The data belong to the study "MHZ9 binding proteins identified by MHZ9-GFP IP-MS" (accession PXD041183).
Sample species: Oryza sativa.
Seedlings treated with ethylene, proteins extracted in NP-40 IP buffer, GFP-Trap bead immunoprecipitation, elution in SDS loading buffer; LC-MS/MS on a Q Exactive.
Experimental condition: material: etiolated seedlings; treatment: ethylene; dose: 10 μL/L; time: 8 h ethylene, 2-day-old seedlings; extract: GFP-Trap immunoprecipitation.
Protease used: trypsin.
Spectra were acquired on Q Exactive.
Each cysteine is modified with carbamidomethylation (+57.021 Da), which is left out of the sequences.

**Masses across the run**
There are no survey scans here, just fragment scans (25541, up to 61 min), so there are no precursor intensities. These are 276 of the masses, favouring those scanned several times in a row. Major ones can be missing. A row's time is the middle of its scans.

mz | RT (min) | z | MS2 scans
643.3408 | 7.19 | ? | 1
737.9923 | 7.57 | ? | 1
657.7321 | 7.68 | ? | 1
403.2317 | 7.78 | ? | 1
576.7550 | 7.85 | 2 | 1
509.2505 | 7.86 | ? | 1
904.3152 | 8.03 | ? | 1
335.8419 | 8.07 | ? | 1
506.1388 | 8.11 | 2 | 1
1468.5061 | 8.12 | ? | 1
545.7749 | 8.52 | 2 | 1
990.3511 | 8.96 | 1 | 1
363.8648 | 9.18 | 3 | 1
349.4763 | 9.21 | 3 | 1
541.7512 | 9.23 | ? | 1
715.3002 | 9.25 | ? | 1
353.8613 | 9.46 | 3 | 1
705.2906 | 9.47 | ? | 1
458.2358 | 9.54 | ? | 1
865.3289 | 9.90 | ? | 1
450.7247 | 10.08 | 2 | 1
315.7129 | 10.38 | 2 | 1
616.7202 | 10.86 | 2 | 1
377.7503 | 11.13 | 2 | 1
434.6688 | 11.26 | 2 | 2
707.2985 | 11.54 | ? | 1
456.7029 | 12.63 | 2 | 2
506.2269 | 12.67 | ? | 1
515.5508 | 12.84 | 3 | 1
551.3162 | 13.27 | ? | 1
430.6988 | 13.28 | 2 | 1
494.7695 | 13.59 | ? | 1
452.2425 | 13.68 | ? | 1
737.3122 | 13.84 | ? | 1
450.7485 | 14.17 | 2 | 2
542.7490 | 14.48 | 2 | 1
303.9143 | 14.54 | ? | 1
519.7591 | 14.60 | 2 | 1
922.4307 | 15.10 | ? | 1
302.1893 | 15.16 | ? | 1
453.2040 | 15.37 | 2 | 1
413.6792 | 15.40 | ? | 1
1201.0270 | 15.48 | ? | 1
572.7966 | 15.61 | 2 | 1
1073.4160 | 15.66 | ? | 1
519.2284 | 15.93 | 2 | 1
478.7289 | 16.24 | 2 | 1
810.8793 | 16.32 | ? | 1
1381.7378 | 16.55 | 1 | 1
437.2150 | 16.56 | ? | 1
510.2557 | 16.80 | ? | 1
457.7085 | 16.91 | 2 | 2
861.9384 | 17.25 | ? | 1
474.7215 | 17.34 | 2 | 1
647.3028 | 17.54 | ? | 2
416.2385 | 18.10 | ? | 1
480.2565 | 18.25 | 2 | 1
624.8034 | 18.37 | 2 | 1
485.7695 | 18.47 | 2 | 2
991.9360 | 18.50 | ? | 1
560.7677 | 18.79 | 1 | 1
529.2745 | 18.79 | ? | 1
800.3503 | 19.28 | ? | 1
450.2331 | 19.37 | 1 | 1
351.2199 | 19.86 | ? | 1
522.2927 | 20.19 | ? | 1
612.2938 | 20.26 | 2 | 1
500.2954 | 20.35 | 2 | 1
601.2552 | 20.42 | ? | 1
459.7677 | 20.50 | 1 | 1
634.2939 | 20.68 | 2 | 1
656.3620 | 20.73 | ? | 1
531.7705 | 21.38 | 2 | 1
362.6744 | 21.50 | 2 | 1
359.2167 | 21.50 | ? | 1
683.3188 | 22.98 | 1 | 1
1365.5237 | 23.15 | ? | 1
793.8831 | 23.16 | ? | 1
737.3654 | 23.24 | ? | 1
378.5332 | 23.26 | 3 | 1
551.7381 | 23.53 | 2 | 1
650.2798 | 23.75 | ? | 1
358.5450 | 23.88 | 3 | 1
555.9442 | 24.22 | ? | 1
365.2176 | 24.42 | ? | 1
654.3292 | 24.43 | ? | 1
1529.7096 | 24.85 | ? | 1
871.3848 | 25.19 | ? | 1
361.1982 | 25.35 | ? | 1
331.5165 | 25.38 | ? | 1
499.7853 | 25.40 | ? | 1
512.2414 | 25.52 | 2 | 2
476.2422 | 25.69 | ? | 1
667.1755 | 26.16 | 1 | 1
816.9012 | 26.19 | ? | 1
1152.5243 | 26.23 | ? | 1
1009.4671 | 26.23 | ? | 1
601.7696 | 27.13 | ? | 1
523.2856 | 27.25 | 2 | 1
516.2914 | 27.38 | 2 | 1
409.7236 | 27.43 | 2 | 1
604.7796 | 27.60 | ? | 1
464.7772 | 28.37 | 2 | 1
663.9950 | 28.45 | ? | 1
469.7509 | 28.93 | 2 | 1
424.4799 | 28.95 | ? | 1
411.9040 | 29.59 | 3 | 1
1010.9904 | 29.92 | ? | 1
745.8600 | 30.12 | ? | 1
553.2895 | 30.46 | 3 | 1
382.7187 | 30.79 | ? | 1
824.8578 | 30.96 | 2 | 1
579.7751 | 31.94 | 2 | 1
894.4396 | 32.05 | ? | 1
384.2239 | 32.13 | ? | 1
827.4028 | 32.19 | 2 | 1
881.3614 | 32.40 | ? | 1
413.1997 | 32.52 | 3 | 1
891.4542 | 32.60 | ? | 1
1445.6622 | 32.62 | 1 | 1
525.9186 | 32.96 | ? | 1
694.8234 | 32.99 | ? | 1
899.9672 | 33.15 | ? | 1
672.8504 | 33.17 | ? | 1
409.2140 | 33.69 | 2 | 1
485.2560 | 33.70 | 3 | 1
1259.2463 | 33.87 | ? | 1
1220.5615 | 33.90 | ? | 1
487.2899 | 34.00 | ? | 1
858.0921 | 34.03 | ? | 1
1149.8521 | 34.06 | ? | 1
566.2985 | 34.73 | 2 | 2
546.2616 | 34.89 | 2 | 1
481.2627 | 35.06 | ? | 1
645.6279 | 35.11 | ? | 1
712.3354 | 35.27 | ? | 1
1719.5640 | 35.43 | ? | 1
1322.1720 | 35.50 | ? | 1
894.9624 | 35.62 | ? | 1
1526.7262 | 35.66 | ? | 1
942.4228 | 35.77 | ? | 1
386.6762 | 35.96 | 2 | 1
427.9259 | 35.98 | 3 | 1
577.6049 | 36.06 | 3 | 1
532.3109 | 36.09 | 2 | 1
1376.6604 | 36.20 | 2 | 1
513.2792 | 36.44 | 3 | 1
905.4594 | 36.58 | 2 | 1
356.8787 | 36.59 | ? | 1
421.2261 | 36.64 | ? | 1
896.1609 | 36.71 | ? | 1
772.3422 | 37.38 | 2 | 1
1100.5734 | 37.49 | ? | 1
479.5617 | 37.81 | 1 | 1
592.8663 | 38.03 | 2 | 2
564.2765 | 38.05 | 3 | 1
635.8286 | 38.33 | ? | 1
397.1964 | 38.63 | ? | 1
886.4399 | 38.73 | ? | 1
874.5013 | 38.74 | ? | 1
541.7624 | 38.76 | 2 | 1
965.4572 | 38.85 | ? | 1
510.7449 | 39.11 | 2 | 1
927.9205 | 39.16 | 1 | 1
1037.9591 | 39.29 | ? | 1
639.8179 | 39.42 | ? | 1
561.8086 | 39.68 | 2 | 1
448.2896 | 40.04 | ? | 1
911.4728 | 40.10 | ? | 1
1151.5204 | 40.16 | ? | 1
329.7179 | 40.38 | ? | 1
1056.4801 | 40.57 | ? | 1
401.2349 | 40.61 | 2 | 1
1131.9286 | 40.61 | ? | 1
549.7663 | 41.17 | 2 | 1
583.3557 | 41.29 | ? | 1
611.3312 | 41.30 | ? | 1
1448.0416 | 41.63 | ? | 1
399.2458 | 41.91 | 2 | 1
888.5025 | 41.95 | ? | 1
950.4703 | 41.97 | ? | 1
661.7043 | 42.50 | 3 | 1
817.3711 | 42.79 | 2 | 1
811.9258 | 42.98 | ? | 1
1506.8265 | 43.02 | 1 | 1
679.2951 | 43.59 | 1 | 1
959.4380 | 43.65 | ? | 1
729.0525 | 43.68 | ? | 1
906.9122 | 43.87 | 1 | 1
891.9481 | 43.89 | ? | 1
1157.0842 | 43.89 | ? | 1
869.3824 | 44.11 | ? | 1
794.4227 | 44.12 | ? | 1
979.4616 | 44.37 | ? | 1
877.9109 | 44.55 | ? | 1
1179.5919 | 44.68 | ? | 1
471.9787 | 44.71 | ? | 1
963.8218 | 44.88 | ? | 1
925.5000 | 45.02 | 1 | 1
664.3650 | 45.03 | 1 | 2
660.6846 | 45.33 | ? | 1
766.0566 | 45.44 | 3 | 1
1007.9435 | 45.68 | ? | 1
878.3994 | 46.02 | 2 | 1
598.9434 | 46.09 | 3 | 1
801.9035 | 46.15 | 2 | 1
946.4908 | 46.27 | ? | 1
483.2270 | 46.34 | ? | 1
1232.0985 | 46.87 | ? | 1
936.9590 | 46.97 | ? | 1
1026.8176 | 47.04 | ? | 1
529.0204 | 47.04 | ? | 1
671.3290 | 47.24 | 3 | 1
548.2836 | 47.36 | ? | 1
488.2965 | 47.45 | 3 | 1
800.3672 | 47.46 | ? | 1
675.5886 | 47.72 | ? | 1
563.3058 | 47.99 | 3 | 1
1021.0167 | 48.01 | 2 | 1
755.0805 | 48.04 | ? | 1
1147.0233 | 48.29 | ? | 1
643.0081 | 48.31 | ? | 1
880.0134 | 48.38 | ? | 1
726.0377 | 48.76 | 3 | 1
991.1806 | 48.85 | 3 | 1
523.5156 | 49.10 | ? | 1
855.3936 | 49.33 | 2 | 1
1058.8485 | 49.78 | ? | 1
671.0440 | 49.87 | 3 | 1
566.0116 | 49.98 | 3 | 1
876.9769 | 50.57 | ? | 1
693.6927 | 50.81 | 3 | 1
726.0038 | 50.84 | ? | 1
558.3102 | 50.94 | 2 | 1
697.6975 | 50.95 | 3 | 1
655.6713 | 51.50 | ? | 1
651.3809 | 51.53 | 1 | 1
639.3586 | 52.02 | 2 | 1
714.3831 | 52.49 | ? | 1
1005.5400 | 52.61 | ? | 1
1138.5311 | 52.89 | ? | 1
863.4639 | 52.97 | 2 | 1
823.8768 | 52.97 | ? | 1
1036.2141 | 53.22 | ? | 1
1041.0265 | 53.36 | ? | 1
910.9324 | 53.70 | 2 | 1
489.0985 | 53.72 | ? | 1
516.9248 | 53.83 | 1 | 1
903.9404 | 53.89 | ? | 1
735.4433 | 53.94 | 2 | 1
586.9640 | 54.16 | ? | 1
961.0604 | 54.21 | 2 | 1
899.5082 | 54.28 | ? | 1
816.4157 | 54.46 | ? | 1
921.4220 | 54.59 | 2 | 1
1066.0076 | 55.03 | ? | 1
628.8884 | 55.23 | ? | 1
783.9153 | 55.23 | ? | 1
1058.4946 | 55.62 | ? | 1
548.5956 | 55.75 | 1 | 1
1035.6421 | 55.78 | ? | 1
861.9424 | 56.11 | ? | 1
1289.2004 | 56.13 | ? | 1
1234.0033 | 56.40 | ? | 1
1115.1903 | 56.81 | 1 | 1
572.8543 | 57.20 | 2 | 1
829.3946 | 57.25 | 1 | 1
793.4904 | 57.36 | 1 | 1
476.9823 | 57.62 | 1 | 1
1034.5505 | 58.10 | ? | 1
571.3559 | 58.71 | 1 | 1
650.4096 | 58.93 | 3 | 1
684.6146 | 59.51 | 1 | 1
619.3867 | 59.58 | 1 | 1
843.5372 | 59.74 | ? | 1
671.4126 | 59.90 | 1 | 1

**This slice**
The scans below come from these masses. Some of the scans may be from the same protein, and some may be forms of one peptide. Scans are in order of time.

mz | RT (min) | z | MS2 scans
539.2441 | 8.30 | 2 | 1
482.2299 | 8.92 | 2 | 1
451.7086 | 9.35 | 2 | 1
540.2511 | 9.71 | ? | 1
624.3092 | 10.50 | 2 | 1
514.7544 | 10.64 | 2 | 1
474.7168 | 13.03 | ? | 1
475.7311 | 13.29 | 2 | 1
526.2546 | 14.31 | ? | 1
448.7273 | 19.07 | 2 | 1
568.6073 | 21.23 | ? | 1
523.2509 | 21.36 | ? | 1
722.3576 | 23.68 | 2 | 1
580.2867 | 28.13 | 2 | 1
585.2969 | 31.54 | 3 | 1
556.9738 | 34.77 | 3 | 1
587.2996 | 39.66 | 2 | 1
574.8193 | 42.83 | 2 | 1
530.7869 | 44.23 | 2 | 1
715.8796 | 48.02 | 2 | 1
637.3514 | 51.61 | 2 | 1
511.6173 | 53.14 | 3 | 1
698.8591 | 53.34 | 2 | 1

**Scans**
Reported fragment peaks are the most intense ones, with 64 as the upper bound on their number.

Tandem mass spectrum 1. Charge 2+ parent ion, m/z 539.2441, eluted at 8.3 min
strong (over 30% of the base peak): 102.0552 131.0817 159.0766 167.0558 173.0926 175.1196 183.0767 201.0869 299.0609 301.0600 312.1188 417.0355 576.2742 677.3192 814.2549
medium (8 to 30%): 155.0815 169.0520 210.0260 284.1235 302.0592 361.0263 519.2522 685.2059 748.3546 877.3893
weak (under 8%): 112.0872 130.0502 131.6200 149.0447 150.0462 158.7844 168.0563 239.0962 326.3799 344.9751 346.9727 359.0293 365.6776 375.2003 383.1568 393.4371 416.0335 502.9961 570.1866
What it could be: {"EAEATGGSAER": "high, 99%"}
Fragment assignments: a1 = 102.0552, Imm-R-NH3 = 112.0872, TG-CO internal = 131.0817, TG internal = 159.0766, a2 = 173.0926, y1 = 175.1196, b2-H2O = 183.0767, b2 = 201.0869, b3-H2O = 312.1188, y8-H2O++ = 365.6776, y3 = 375.2003, b4-H2O = 383.1568, y5 = 519.2522, y6 = 576.2742, y7 = 677.3192, y8 = 748.3546, y9 = 877.3893

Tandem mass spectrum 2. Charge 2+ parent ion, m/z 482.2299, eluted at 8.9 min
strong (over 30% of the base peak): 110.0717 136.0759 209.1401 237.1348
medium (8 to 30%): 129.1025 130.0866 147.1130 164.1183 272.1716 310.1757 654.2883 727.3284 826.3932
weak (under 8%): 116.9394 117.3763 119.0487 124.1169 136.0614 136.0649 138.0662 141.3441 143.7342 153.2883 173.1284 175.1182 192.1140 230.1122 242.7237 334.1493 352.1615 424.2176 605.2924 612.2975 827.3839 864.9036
What it could be: {"HVDSTNYK": "high, 99%"}
Fragment assignments: Imm-H = 110.0717, y1-H2O = 129.1025, y1-NH3 = 130.0866, Imm-Y = 136.0759, y1 = 147.1130, a2 = 209.1401, b2 = 237.1348, y2 = 310.1757, b3-H2O = 334.1493, b3 = 352.1615, y3 = 424.2176, y5 = 612.2975, b6 = 654.2883, y6 = 727.3284, y7 = 826.3932

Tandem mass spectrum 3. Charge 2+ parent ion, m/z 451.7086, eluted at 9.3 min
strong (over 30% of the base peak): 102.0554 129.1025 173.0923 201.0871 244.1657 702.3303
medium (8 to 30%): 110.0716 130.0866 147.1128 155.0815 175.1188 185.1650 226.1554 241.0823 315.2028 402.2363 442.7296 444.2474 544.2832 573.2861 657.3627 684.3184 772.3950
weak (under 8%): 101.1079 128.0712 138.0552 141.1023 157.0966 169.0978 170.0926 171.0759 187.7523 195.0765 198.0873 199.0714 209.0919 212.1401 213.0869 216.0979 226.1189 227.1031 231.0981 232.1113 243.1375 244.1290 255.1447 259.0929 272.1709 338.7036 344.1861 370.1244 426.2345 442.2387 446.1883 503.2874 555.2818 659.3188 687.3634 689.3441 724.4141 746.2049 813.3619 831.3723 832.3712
What it could be: {"AEEEEAPK": "high, 99%"}
Fragment assignments: Imm-K = 101.1079, Imm-E = 102.0554, y1-H2O = 129.1025, y1-NH3 = 130.0866, AP-CO internal = 141.1023, y1 = 147.1128, AP internal = 169.0978, a2 = 173.0923, b2 = 201.0871, y2-H2O = 226.1554, EE-CO internal = 231.0981, EE-H2O internal = 241.0823, y2 = 244.1657, EE internal = 259.0929, y3 = 315.2028, y4-H2O = 426.2345, y4 = 444.2474, y5-H2O = 555.2818, y5 = 573.2861, y6-H2O = 684.3184, y6 = 702.3303, y7-H2O = 813.3619, y7 = 831.3723

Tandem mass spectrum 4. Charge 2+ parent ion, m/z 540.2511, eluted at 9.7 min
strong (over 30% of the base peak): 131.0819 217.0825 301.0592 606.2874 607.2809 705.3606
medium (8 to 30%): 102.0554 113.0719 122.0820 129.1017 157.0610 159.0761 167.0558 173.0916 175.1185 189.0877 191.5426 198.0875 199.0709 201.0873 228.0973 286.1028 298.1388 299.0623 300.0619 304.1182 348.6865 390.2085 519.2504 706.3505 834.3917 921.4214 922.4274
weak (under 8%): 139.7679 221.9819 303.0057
What it could be: {"ASSEVSESQR": "high, 99%"}
Fragment assignments: Imm-E = 102.0554, a2 = 131.0819, b2 = 159.0761, y1 = 175.1185, SE-CO internal = 189.0877, SE-H2O internal = 199.0709, SE internal = 217.0825, b3-H2O = 228.0973, y3 = 390.2085, y4 = 519.2504, y5 = 606.2874, y7 = 834.3917, y8 = 921.4214, y8 13C = 922.4274

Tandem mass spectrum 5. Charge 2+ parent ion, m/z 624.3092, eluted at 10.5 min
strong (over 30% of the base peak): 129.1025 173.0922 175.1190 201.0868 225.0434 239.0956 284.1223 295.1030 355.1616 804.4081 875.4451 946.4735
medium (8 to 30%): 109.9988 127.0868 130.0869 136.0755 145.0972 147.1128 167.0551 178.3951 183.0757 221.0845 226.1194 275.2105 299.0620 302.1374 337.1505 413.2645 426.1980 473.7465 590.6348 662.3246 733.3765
What it could be: {"EATAAAAEEEKK": "high, 99%"}
Fragment assignments: y1-H2O = 129.1025, y1-NH3 = 130.0869, y1 = 147.1128, a2 = 173.0922, b2-H2O = 183.0757, b2 = 201.0868, y2 = 275.2105, b3-H2O = 284.1223, b3 = 302.1374, b4-H2O = 355.1616, b5-H2O = 426.1980, y9++ = 473.7465, y5 = 662.3246, y6 = 733.3765, y7 = 804.4081, y8 = 875.4451, y9 = 946.4735

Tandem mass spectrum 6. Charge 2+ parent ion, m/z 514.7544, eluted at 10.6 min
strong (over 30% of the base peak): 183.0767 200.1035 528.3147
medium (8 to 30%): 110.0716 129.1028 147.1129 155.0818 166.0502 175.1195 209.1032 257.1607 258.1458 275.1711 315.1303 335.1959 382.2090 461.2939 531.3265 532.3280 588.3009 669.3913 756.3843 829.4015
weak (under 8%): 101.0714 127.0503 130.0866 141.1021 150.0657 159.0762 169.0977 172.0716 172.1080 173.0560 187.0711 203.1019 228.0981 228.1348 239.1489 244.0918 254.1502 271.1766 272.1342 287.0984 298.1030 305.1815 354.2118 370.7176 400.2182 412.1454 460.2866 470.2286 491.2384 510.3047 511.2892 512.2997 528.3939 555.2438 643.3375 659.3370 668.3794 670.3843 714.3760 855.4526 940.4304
What it could be: {"AQDADPGVQK": "high, 99%"}
Fragment assignments: Imm-Q = 101.0714, y1-H2O = 129.1028, y1-NH3 = 130.0866, y1 = 147.1129, PG internal = 155.0818, DA-CO internal = 159.0762, a2 = 172.1080, b2-NH3 = 183.0767, DA internal = 187.0711, b2 = 200.1035, VQ internal = 228.1348, QD internal = 244.0918, PGV internal = 254.1502, y2-H2O = 257.1607, y2-NH3 = 258.1458, y2 = 275.1711, b3-NH3 = 298.1030, b3 = 315.1303, PGVQ internal = 382.2090, y9-H2O++ = 470.2286, y5-NH3 = 511.2892, y5 = 528.3147, y6 = 643.3375, y7 = 714.3760, y8 = 829.4015, y9-NH3 = 940.4304

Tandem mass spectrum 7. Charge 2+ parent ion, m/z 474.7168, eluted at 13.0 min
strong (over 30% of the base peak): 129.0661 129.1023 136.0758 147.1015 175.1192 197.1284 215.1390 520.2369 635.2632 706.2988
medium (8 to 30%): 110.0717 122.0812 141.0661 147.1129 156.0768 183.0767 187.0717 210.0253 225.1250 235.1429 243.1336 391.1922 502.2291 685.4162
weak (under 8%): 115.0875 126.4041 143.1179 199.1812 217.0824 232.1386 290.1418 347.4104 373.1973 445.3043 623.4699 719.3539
What it could be: {"EIADETDR": "high, 99%"}
Fragment assignments: y1 = 175.1192, AD internal = 187.0717, a2 = 215.1390, TD internal = 217.0824, b2-H2O = 225.1250, b2 = 243.1336, y2 = 290.1418, y3 = 391.1922, y4-H2O = 502.2291, y4 = 520.2369, y5 = 635.2632, y6 = 706.2988

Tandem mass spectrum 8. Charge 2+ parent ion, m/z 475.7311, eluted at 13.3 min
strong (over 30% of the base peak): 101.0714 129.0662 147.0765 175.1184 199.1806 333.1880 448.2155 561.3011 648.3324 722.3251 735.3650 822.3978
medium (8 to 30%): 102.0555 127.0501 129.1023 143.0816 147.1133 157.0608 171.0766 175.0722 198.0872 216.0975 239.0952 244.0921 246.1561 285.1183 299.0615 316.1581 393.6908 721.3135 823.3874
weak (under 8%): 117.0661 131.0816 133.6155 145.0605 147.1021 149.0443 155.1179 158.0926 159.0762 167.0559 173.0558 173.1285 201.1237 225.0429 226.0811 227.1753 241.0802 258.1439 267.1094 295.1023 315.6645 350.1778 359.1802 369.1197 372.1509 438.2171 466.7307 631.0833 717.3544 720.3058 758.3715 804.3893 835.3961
What it could be: {"GASSSLDSAR": "high, 99%"}
Fragment assignments: a2 = 101.0714, b2 = 129.0662, AS-CO internal = 131.0816, SS-CO internal = 147.0765, SS-H2O internal = 157.0608, y1-NH3 = 158.0926, AS internal = 159.0762, SL-CO internal = 173.1285, SS internal = 175.0722, y1 = 175.1184, b3-H2O = 198.0872, SL internal = 201.1237, b3 = 216.0975, y2 = 246.1561, b4-H2O = 285.1183, y6-H2O++ = 315.6645, y3-NH3 = 316.1581, y3 = 333.1880, y7-H2O++ = 359.1802, b5-H2O = 372.1509, y9-H2O++ = 438.2171, y4 = 448.2155, precursor-H2O++ = 466.7307, y5 = 561.3011, y6 = 648.3324, y7-H2O = 717.3544, y7 = 735.3650, y8-H2O = 804.3893, y8 = 822.3978

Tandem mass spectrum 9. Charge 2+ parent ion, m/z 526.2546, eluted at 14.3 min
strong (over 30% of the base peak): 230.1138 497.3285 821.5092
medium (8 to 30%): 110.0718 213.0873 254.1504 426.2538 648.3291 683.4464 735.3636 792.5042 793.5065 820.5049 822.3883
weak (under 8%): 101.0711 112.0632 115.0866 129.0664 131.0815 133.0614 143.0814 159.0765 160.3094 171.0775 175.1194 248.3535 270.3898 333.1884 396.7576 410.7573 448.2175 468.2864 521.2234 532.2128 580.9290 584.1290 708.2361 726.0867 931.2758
What it could be: {"GATSSSLDSAR": "high, 99%"}
Fragment assignments: a2 = 101.0711, b2 = 129.0664, y1 = 175.1194, b3 = 230.1138, y3 = 333.1884, y4 = 448.2175, y6 = 648.3291, y7 = 735.3636, y8 = 822.3883

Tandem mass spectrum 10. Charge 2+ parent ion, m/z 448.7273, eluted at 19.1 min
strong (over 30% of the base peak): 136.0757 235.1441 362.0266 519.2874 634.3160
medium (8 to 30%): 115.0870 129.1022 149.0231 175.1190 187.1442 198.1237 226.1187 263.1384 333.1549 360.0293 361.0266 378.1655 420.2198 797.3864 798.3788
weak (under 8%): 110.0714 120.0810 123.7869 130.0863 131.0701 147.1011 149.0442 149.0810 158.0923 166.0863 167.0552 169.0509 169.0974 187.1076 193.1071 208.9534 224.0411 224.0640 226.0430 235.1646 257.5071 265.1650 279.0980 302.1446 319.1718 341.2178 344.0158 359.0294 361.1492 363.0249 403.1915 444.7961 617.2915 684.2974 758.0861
What it could be: {"VYDVTSGR": "high, 99%"}
Fragment assignments: Imm-Y = 136.0757, y1-NH3 = 158.0923, y1 = 175.1190, a2 = 235.1441, b2 = 263.1384, YD internal = 279.0980, y3-NH3 = 302.1446, y3 = 319.1718, b3 = 378.1655, y4-NH3 = 403.1915, y4 = 420.2198, y5 = 519.2874, y6-NH3 = 617.2915, y6 = 634.3160

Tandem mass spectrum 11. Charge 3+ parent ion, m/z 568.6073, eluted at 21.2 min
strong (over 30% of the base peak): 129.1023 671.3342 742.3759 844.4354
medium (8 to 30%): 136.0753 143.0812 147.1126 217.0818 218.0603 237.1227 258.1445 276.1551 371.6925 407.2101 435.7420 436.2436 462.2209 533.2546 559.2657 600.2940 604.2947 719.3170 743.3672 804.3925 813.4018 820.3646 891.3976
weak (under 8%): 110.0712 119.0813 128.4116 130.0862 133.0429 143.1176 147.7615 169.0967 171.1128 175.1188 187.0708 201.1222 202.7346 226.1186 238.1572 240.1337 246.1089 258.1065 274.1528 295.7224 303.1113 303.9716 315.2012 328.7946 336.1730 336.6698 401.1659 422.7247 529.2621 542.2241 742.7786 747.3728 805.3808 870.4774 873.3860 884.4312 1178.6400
What it could be: {"KEEAAAAAAATDAAGEEK": "high, 99%"}
Fragment assignments: y1-H2O = 129.1023, y1-NH3 = 130.0862, AA internal = 143.0812, y1 = 147.1126, DA internal = 187.0708, TD internal = 217.0818, b2-H2O = 240.1337, DAA internal = 258.1065, b2 = 258.1445, y2 = 276.1551, b7++ = 336.1730, b8++ = 371.6925, EEAA internal = 401.1659, b9++ = 407.2101, y4 = 462.2209, b5 = 529.2621, y5 = 533.2546, b6 = 600.2940, y6 = 604.2947, b7 = 671.3342, y7 = 719.3170, b8 = 742.3759, b9 = 813.4018, y8 = 820.3646, y9-H2O = 873.3860, b10 = 884.4312, y9 = 891.3976

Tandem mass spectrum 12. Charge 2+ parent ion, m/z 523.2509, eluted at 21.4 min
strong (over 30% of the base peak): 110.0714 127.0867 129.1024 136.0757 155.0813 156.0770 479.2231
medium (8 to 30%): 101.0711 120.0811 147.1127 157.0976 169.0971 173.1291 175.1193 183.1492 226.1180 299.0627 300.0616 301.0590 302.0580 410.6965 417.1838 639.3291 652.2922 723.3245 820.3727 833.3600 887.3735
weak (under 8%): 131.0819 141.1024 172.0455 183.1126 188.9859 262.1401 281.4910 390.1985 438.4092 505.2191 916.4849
What it could be: {"GPAPAFDQDK": "high, 99%"}
Fragment assignments: Imm-Q = 101.0711, Imm-F = 120.0811, a2 = 127.0867, y1-H2O = 129.1024, y1 = 147.1127, b2 = 155.0813, b3 = 226.1180, y2 = 262.1401, y3 = 390.1985, y7++ = 410.6965, y4 = 505.2191, y5 = 652.2922, y6 = 723.3245, y7 = 820.3727

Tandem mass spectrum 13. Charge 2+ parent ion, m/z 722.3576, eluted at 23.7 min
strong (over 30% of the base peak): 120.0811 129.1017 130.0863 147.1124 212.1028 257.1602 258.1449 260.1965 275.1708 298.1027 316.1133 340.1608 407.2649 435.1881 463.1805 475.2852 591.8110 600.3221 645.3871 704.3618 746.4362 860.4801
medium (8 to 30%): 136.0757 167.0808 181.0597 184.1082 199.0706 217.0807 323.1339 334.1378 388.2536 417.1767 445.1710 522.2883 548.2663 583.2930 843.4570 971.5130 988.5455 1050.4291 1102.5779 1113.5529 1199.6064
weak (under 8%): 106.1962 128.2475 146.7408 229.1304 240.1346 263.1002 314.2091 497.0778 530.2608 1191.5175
What it could be: {"EDPNQNTGISIQK": "high, 99%"}
Fragment assignments: y1-H2O = 129.1017, y1-NH3 = 130.0863, y1 = 147.1124, a2 = 217.0807, y2-H2O = 257.1602, y2-NH3 = 258.1449, y2 = 275.1708, PNQ internal = 340.1608, y3 = 388.2536, y4 = 475.2852, y11-NH3++ = 591.8110, y11++ = 600.3221, y6 = 645.3871, y7 = 746.4362, y8-NH3 = 843.4570, y8 = 860.4801, y9-NH3 = 971.5130, y9 = 988.5455, y10 = 1102.5779

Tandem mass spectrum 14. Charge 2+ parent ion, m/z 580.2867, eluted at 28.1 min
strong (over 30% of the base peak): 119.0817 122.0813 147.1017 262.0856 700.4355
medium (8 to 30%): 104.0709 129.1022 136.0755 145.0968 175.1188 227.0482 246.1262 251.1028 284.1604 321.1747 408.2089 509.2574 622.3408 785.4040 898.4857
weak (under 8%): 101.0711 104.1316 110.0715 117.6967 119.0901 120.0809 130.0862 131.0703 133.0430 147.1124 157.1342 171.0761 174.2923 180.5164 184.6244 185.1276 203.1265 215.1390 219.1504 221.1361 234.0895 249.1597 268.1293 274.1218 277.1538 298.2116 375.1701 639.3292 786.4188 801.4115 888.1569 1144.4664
What it could be: {"TCLYLTSSSK": "high, 99%"}
Fragment assignments: y1-H2O = 129.1022, y1-NH3 = 130.0862, Imm-C(cam) = 133.0430, Imm-Y = 136.0755, y1 = 147.1124, a2 = 234.0895, y5-H2O++ = 246.1262, b2 = 262.0856, y3 = 321.1747, b3 = 375.1701, y4 = 408.2089, y5 = 509.2574, y6 = 622.3408, y7 = 785.4040, y8 = 898.4857

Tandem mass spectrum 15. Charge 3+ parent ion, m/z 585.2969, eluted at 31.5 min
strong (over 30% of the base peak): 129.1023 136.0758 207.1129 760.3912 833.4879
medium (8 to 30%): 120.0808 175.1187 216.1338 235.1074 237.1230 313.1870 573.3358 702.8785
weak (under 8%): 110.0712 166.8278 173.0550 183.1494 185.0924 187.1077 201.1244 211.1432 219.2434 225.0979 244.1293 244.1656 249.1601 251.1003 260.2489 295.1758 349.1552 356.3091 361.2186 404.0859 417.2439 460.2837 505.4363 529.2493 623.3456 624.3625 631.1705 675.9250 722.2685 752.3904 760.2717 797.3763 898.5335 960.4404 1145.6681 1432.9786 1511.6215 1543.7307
What it could be: {"AYDGSDPSKPIYVSVR": "high, 99%"}
Fragment assignments: Imm-Y = 136.0758, DG internal = 173.0550, y1 = 175.1187, PI-CO internal = 183.1494, PS internal = 185.0924, VS internal = 187.1077, a2 = 207.1129, PI internal = 211.1432, SK internal = 216.1338, b2 = 235.1074, PSK-H2O internal = 295.1758, PSK internal = 313.1870, y3 = 361.2186, y7++ = 417.2439, y4 = 460.2837, y10++ = 573.3358, y5 = 623.3456, y13++ = 702.8785, y14++ = 760.3912, y7 = 833.4879, y10 = 1145.6681

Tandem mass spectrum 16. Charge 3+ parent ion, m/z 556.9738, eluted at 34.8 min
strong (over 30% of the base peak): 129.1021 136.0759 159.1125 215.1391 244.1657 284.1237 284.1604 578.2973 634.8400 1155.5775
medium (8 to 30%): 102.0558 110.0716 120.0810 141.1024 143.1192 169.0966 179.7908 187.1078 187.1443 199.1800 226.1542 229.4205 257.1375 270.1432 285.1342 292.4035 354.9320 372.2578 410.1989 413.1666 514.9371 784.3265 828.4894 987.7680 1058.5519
What it could be: {"VSTLLPADEEEIKPK": "fairly high, 90%"}
Fragment assignments: Imm-E = 102.0558, y1-H2O = 129.1021, a2 = 159.1125, b2-H2O = 169.0966, b2 = 187.1078, TL-CO internal = 187.1443, TL internal = 215.1391, y2-H2O = 226.1542, y2 = 244.1657, b3-H2O = 270.1432, PAD internal = 284.1237, y3 = 372.2578, PADE internal = 413.1666, y10++ = 578.2973, y11++ = 634.8400

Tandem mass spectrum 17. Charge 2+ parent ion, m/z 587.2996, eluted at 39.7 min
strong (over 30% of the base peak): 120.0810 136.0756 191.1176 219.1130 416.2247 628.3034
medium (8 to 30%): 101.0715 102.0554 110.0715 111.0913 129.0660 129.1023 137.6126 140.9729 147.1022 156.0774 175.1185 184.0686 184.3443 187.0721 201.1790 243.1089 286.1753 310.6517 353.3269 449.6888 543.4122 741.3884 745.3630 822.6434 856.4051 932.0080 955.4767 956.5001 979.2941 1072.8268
What it could be: {"FAVDLPDGPSR": "high, 99%"}
Fragment assignments: Imm-F = 120.0810, y1 = 175.1185, a2 = 191.1176, b2 = 219.1130, y4 = 416.2247, y6 = 628.3034, y7 = 741.3884, y8 = 856.4051, y9 = 955.4767

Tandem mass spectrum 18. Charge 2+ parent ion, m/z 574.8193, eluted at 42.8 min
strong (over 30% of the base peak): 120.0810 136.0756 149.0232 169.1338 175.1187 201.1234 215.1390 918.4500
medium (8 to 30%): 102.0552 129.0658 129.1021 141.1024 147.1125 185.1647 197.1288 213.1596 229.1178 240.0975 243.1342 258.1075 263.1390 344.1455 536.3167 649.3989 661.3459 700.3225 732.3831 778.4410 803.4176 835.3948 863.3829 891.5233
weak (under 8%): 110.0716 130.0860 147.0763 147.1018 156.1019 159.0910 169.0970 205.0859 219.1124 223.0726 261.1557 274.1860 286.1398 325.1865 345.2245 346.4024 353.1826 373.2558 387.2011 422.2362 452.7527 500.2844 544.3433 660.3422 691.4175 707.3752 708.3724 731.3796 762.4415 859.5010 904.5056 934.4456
What it could be: {"EQLELYVVR": "high, 99%"}
Fragment assignments: a1 = 102.0552, Imm-Y = 136.0756, y1 = 175.1187, b2-H2O = 240.0975, b2 = 258.1075, y2 = 274.1860, b3-H2O = 353.1826, y3 = 373.2558, y4 = 536.3167, y5 = 649.3989, y6 = 778.4410, y7 = 891.5233

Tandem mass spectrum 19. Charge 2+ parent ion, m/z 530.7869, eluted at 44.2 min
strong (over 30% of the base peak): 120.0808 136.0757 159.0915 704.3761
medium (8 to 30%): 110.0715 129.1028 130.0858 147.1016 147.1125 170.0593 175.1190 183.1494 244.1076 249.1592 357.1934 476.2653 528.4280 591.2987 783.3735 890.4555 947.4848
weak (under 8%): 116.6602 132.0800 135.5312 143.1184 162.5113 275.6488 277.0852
What it could be: {"LGWIDESIK": "high, 99%"}
Fragment assignments: y1-H2O = 129.1028, y1-NH3 = 130.0858, a2 = 143.1184, y1 = 147.1125, Imm-W = 159.0915, GW internal = 244.1076, b3 = 357.1934, y4 = 476.2653, y5 = 591.2987, y6 = 704.3761, b7-H2O = 783.3735, y7 = 890.4555, y8 = 947.4848

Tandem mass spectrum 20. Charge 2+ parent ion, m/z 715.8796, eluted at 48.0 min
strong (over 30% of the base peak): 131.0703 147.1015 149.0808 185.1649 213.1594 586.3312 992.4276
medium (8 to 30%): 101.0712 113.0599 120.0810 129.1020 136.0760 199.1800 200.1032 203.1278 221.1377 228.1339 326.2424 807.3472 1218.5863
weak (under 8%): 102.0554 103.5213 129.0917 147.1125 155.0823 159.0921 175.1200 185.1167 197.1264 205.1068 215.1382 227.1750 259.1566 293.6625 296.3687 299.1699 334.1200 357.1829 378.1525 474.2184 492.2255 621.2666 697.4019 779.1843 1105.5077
What it could be: {"LVLINAWEESEK": "high, 99%"}
Fragment assignments: Imm-E = 102.0554, y1-H2O = 129.1020, y1 = 147.1125, Imm-W = 159.0921, a2 = 185.1649, b2 = 213.1594, INA internal = 299.1699, b3 = 326.2424, y4-H2O = 474.2184, y4 = 492.2255, y5 = 621.2666, y6 = 807.3472, y8 = 992.4276, y9 = 1105.5077, y10 = 1218.5863

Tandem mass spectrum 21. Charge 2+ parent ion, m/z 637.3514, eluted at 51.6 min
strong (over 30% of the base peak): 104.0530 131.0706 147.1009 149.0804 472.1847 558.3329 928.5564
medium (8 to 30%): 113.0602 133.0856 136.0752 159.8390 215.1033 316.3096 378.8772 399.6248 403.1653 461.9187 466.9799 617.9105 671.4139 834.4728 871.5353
What it could be: {"(+42.01)-ATMGSLIGLVNR": "fairly high, 90%"}
Fragment assignments: Imm-M = 104.0530, b2 = 215.1033, b4 = 403.1653, b5-H2O = 472.1847, y5 = 558.3329, y6 = 671.4139, y8 = 871.5353, y9 = 928.5564

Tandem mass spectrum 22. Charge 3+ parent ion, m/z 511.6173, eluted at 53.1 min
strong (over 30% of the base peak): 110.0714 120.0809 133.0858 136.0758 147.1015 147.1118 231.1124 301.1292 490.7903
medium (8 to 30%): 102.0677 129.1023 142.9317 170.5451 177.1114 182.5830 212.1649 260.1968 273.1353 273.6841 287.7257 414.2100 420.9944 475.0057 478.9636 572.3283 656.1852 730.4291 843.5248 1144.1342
What it could be: {"EFLYHILEEVIK": "high, 99%"}
Fragment assignments: Imm-H = 110.0714, Imm-F = 120.0809, y1-H2O = 129.1023, Imm-Y = 136.0758, y1 = 147.1118, y2 = 260.1968, LYH internal = 414.2100, y8++ = 490.7903, y9++ = 572.3283, y6 = 730.4291, y7 = 843.5248

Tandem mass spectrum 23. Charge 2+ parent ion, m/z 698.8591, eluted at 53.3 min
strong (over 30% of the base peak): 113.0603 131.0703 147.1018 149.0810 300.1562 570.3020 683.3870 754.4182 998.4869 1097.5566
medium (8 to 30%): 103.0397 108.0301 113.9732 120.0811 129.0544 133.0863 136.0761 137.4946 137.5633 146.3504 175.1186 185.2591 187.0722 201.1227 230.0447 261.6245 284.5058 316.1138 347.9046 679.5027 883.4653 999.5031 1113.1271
What it could be: {"ADIVDEAITFFR": "high, 99%"}
Fragment assignments: Imm-F = 120.0811, y1 = 175.1186, b2 = 187.0722, b3 = 300.1562, DEA internal = 316.1138, y4 = 570.3020, y5 = 683.3870, y6 = 754.4182, y7 = 883.4653, y8 = 998.4869, y9 = 1097.5566

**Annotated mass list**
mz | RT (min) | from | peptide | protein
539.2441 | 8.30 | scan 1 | EAEATGGSAER | Os03g0111200 protein (A3ADD4)
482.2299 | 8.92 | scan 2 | HVDSTNYK | 26S proteasome non-ATPase regulatory subunit 2 homolog (A0A0P0VET4)
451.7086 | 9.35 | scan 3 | AEEEEAPK | Os02g0285300 protein (Q6K4S7)
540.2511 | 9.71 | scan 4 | ASSEVSESQR | 2-isopropylmalate synthase (A0A8J8XWU7)
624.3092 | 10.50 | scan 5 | EATAAAAEEEKK | Os02g0285300 protein (Q6K4S7)
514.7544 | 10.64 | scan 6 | AQDADPGVQK | 26S proteasome non-ATPase regulatory subunit 2 homolog (A0A0P0VET4)
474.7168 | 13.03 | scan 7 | EIADETDR | Dynamin-related protein 1C, putative, expressed (Q8W315)
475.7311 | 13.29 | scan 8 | GASSSLDSAR | 26S proteasome non-ATPase regulatory subunit 2 homolog (A0A0P0VET4)
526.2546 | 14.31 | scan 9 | GATSSSLDSAR | a variant or close relative of 26S proteasome non-ATPase regulatory subunit 2 homolog (A0A0P0VET4)
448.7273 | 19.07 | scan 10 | VYDVTSGR | Cytochrome b5 heme-binding domain-containing protein (B9F3Z5)
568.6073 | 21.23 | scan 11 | KEEAAAAAAATDAAGEEK | Os02g0285300 protein (Q6K4S7)
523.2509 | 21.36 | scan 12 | GPAPAFDQDK | Actin-related protein 2/3 complex subunit 3 (B9F4G7)
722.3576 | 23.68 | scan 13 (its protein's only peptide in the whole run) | EDPNQNTGISIQK | Pectinesterase (B9EVS6) (rests on one peptide)
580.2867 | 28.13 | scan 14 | TCLYLTSSSK | 26S proteasome non-ATPase regulatory subunit 2 homolog (A0A0P0VET4)
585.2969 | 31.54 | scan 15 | AYDGSDPSKPIYVSVR | Cytochrome b5 heme-binding domain-containing protein (B9F3Z5)
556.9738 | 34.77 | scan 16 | VSTLLPADEEEIKPK | Os02g0285300 protein (Q6K4S7)
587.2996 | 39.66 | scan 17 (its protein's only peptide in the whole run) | FAVDLPDGPSR | HGO (rests on one peptide)
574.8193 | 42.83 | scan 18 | EQLELYVVR | 26S proteasome non-ATPase regulatory subunit 2 homolog (A0A0P0VET4)
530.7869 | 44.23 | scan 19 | LGWIDESIK | 3-dehydroquinate synthase, chloroplastic (A3C117)
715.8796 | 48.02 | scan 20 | LVLINAWEESEK | Os03g0111200 protein (A3ADD4)
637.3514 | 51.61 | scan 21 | (+42.01)-ATMGSLIGLVNR | Dynamin-related protein 1C, putative, expressed (Q8W315)
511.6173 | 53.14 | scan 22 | EFLYHILEEVIK | 2-isopropylmalate synthase (A0A8J8XWU7)
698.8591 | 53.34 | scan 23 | ADIVDEAITFFR | Actin-related protein 2/3 complex subunit 3 (B9F4G7)

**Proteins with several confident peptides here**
- Scans 1 and 20: 2 peptides of Os03g0111200 protein (Os03g0111200, A3ADD4). These scans cover residues 42-52 and 65-76 of its 175 residues.
- Scans 2, 6, 8, 9, 14 and 18: 6 peptides of 26S proteasome non-ATPase regulatory subunit 2 homolog (Os02g0146700, A0A0P0VET4) or of its close relatives.
- Scans 3, 5, 11 and 16: 4 peptides of Os02g0285300 protein (Os02g0285300, Q6K4S7). These scans cover residues 128-171 and 224-231 of its 232 residues.
- Scans 4 and 22: 2 peptides of 2-isopropylmalate synthase (Os12g0138900, A0A8J8XWU7). These scans cover residues 245-256 and 621-630 of its 635 residues.
- Scans 7 and 21: 2 peptides of Dynamin-related protein 1C, putative, expressed (LOC_Os03g50520, Q8W315). These scans cover residues 2-13 and 108-115 of its 611 residues.
- Scans 10 and 15: 2 peptides of Cytochrome b5 heme-binding domain-containing protein (OsJ_08695, B9F3Z5). These scans cover residues 12-27 and 30-37 of its 111 residues.
- Scans 12 and 23: 2 peptides of Actin-related protein 2/3 complex subunit 3 (OsJ_06009, B9F4G7). These scans cover residues 40-61 of its 184 residues.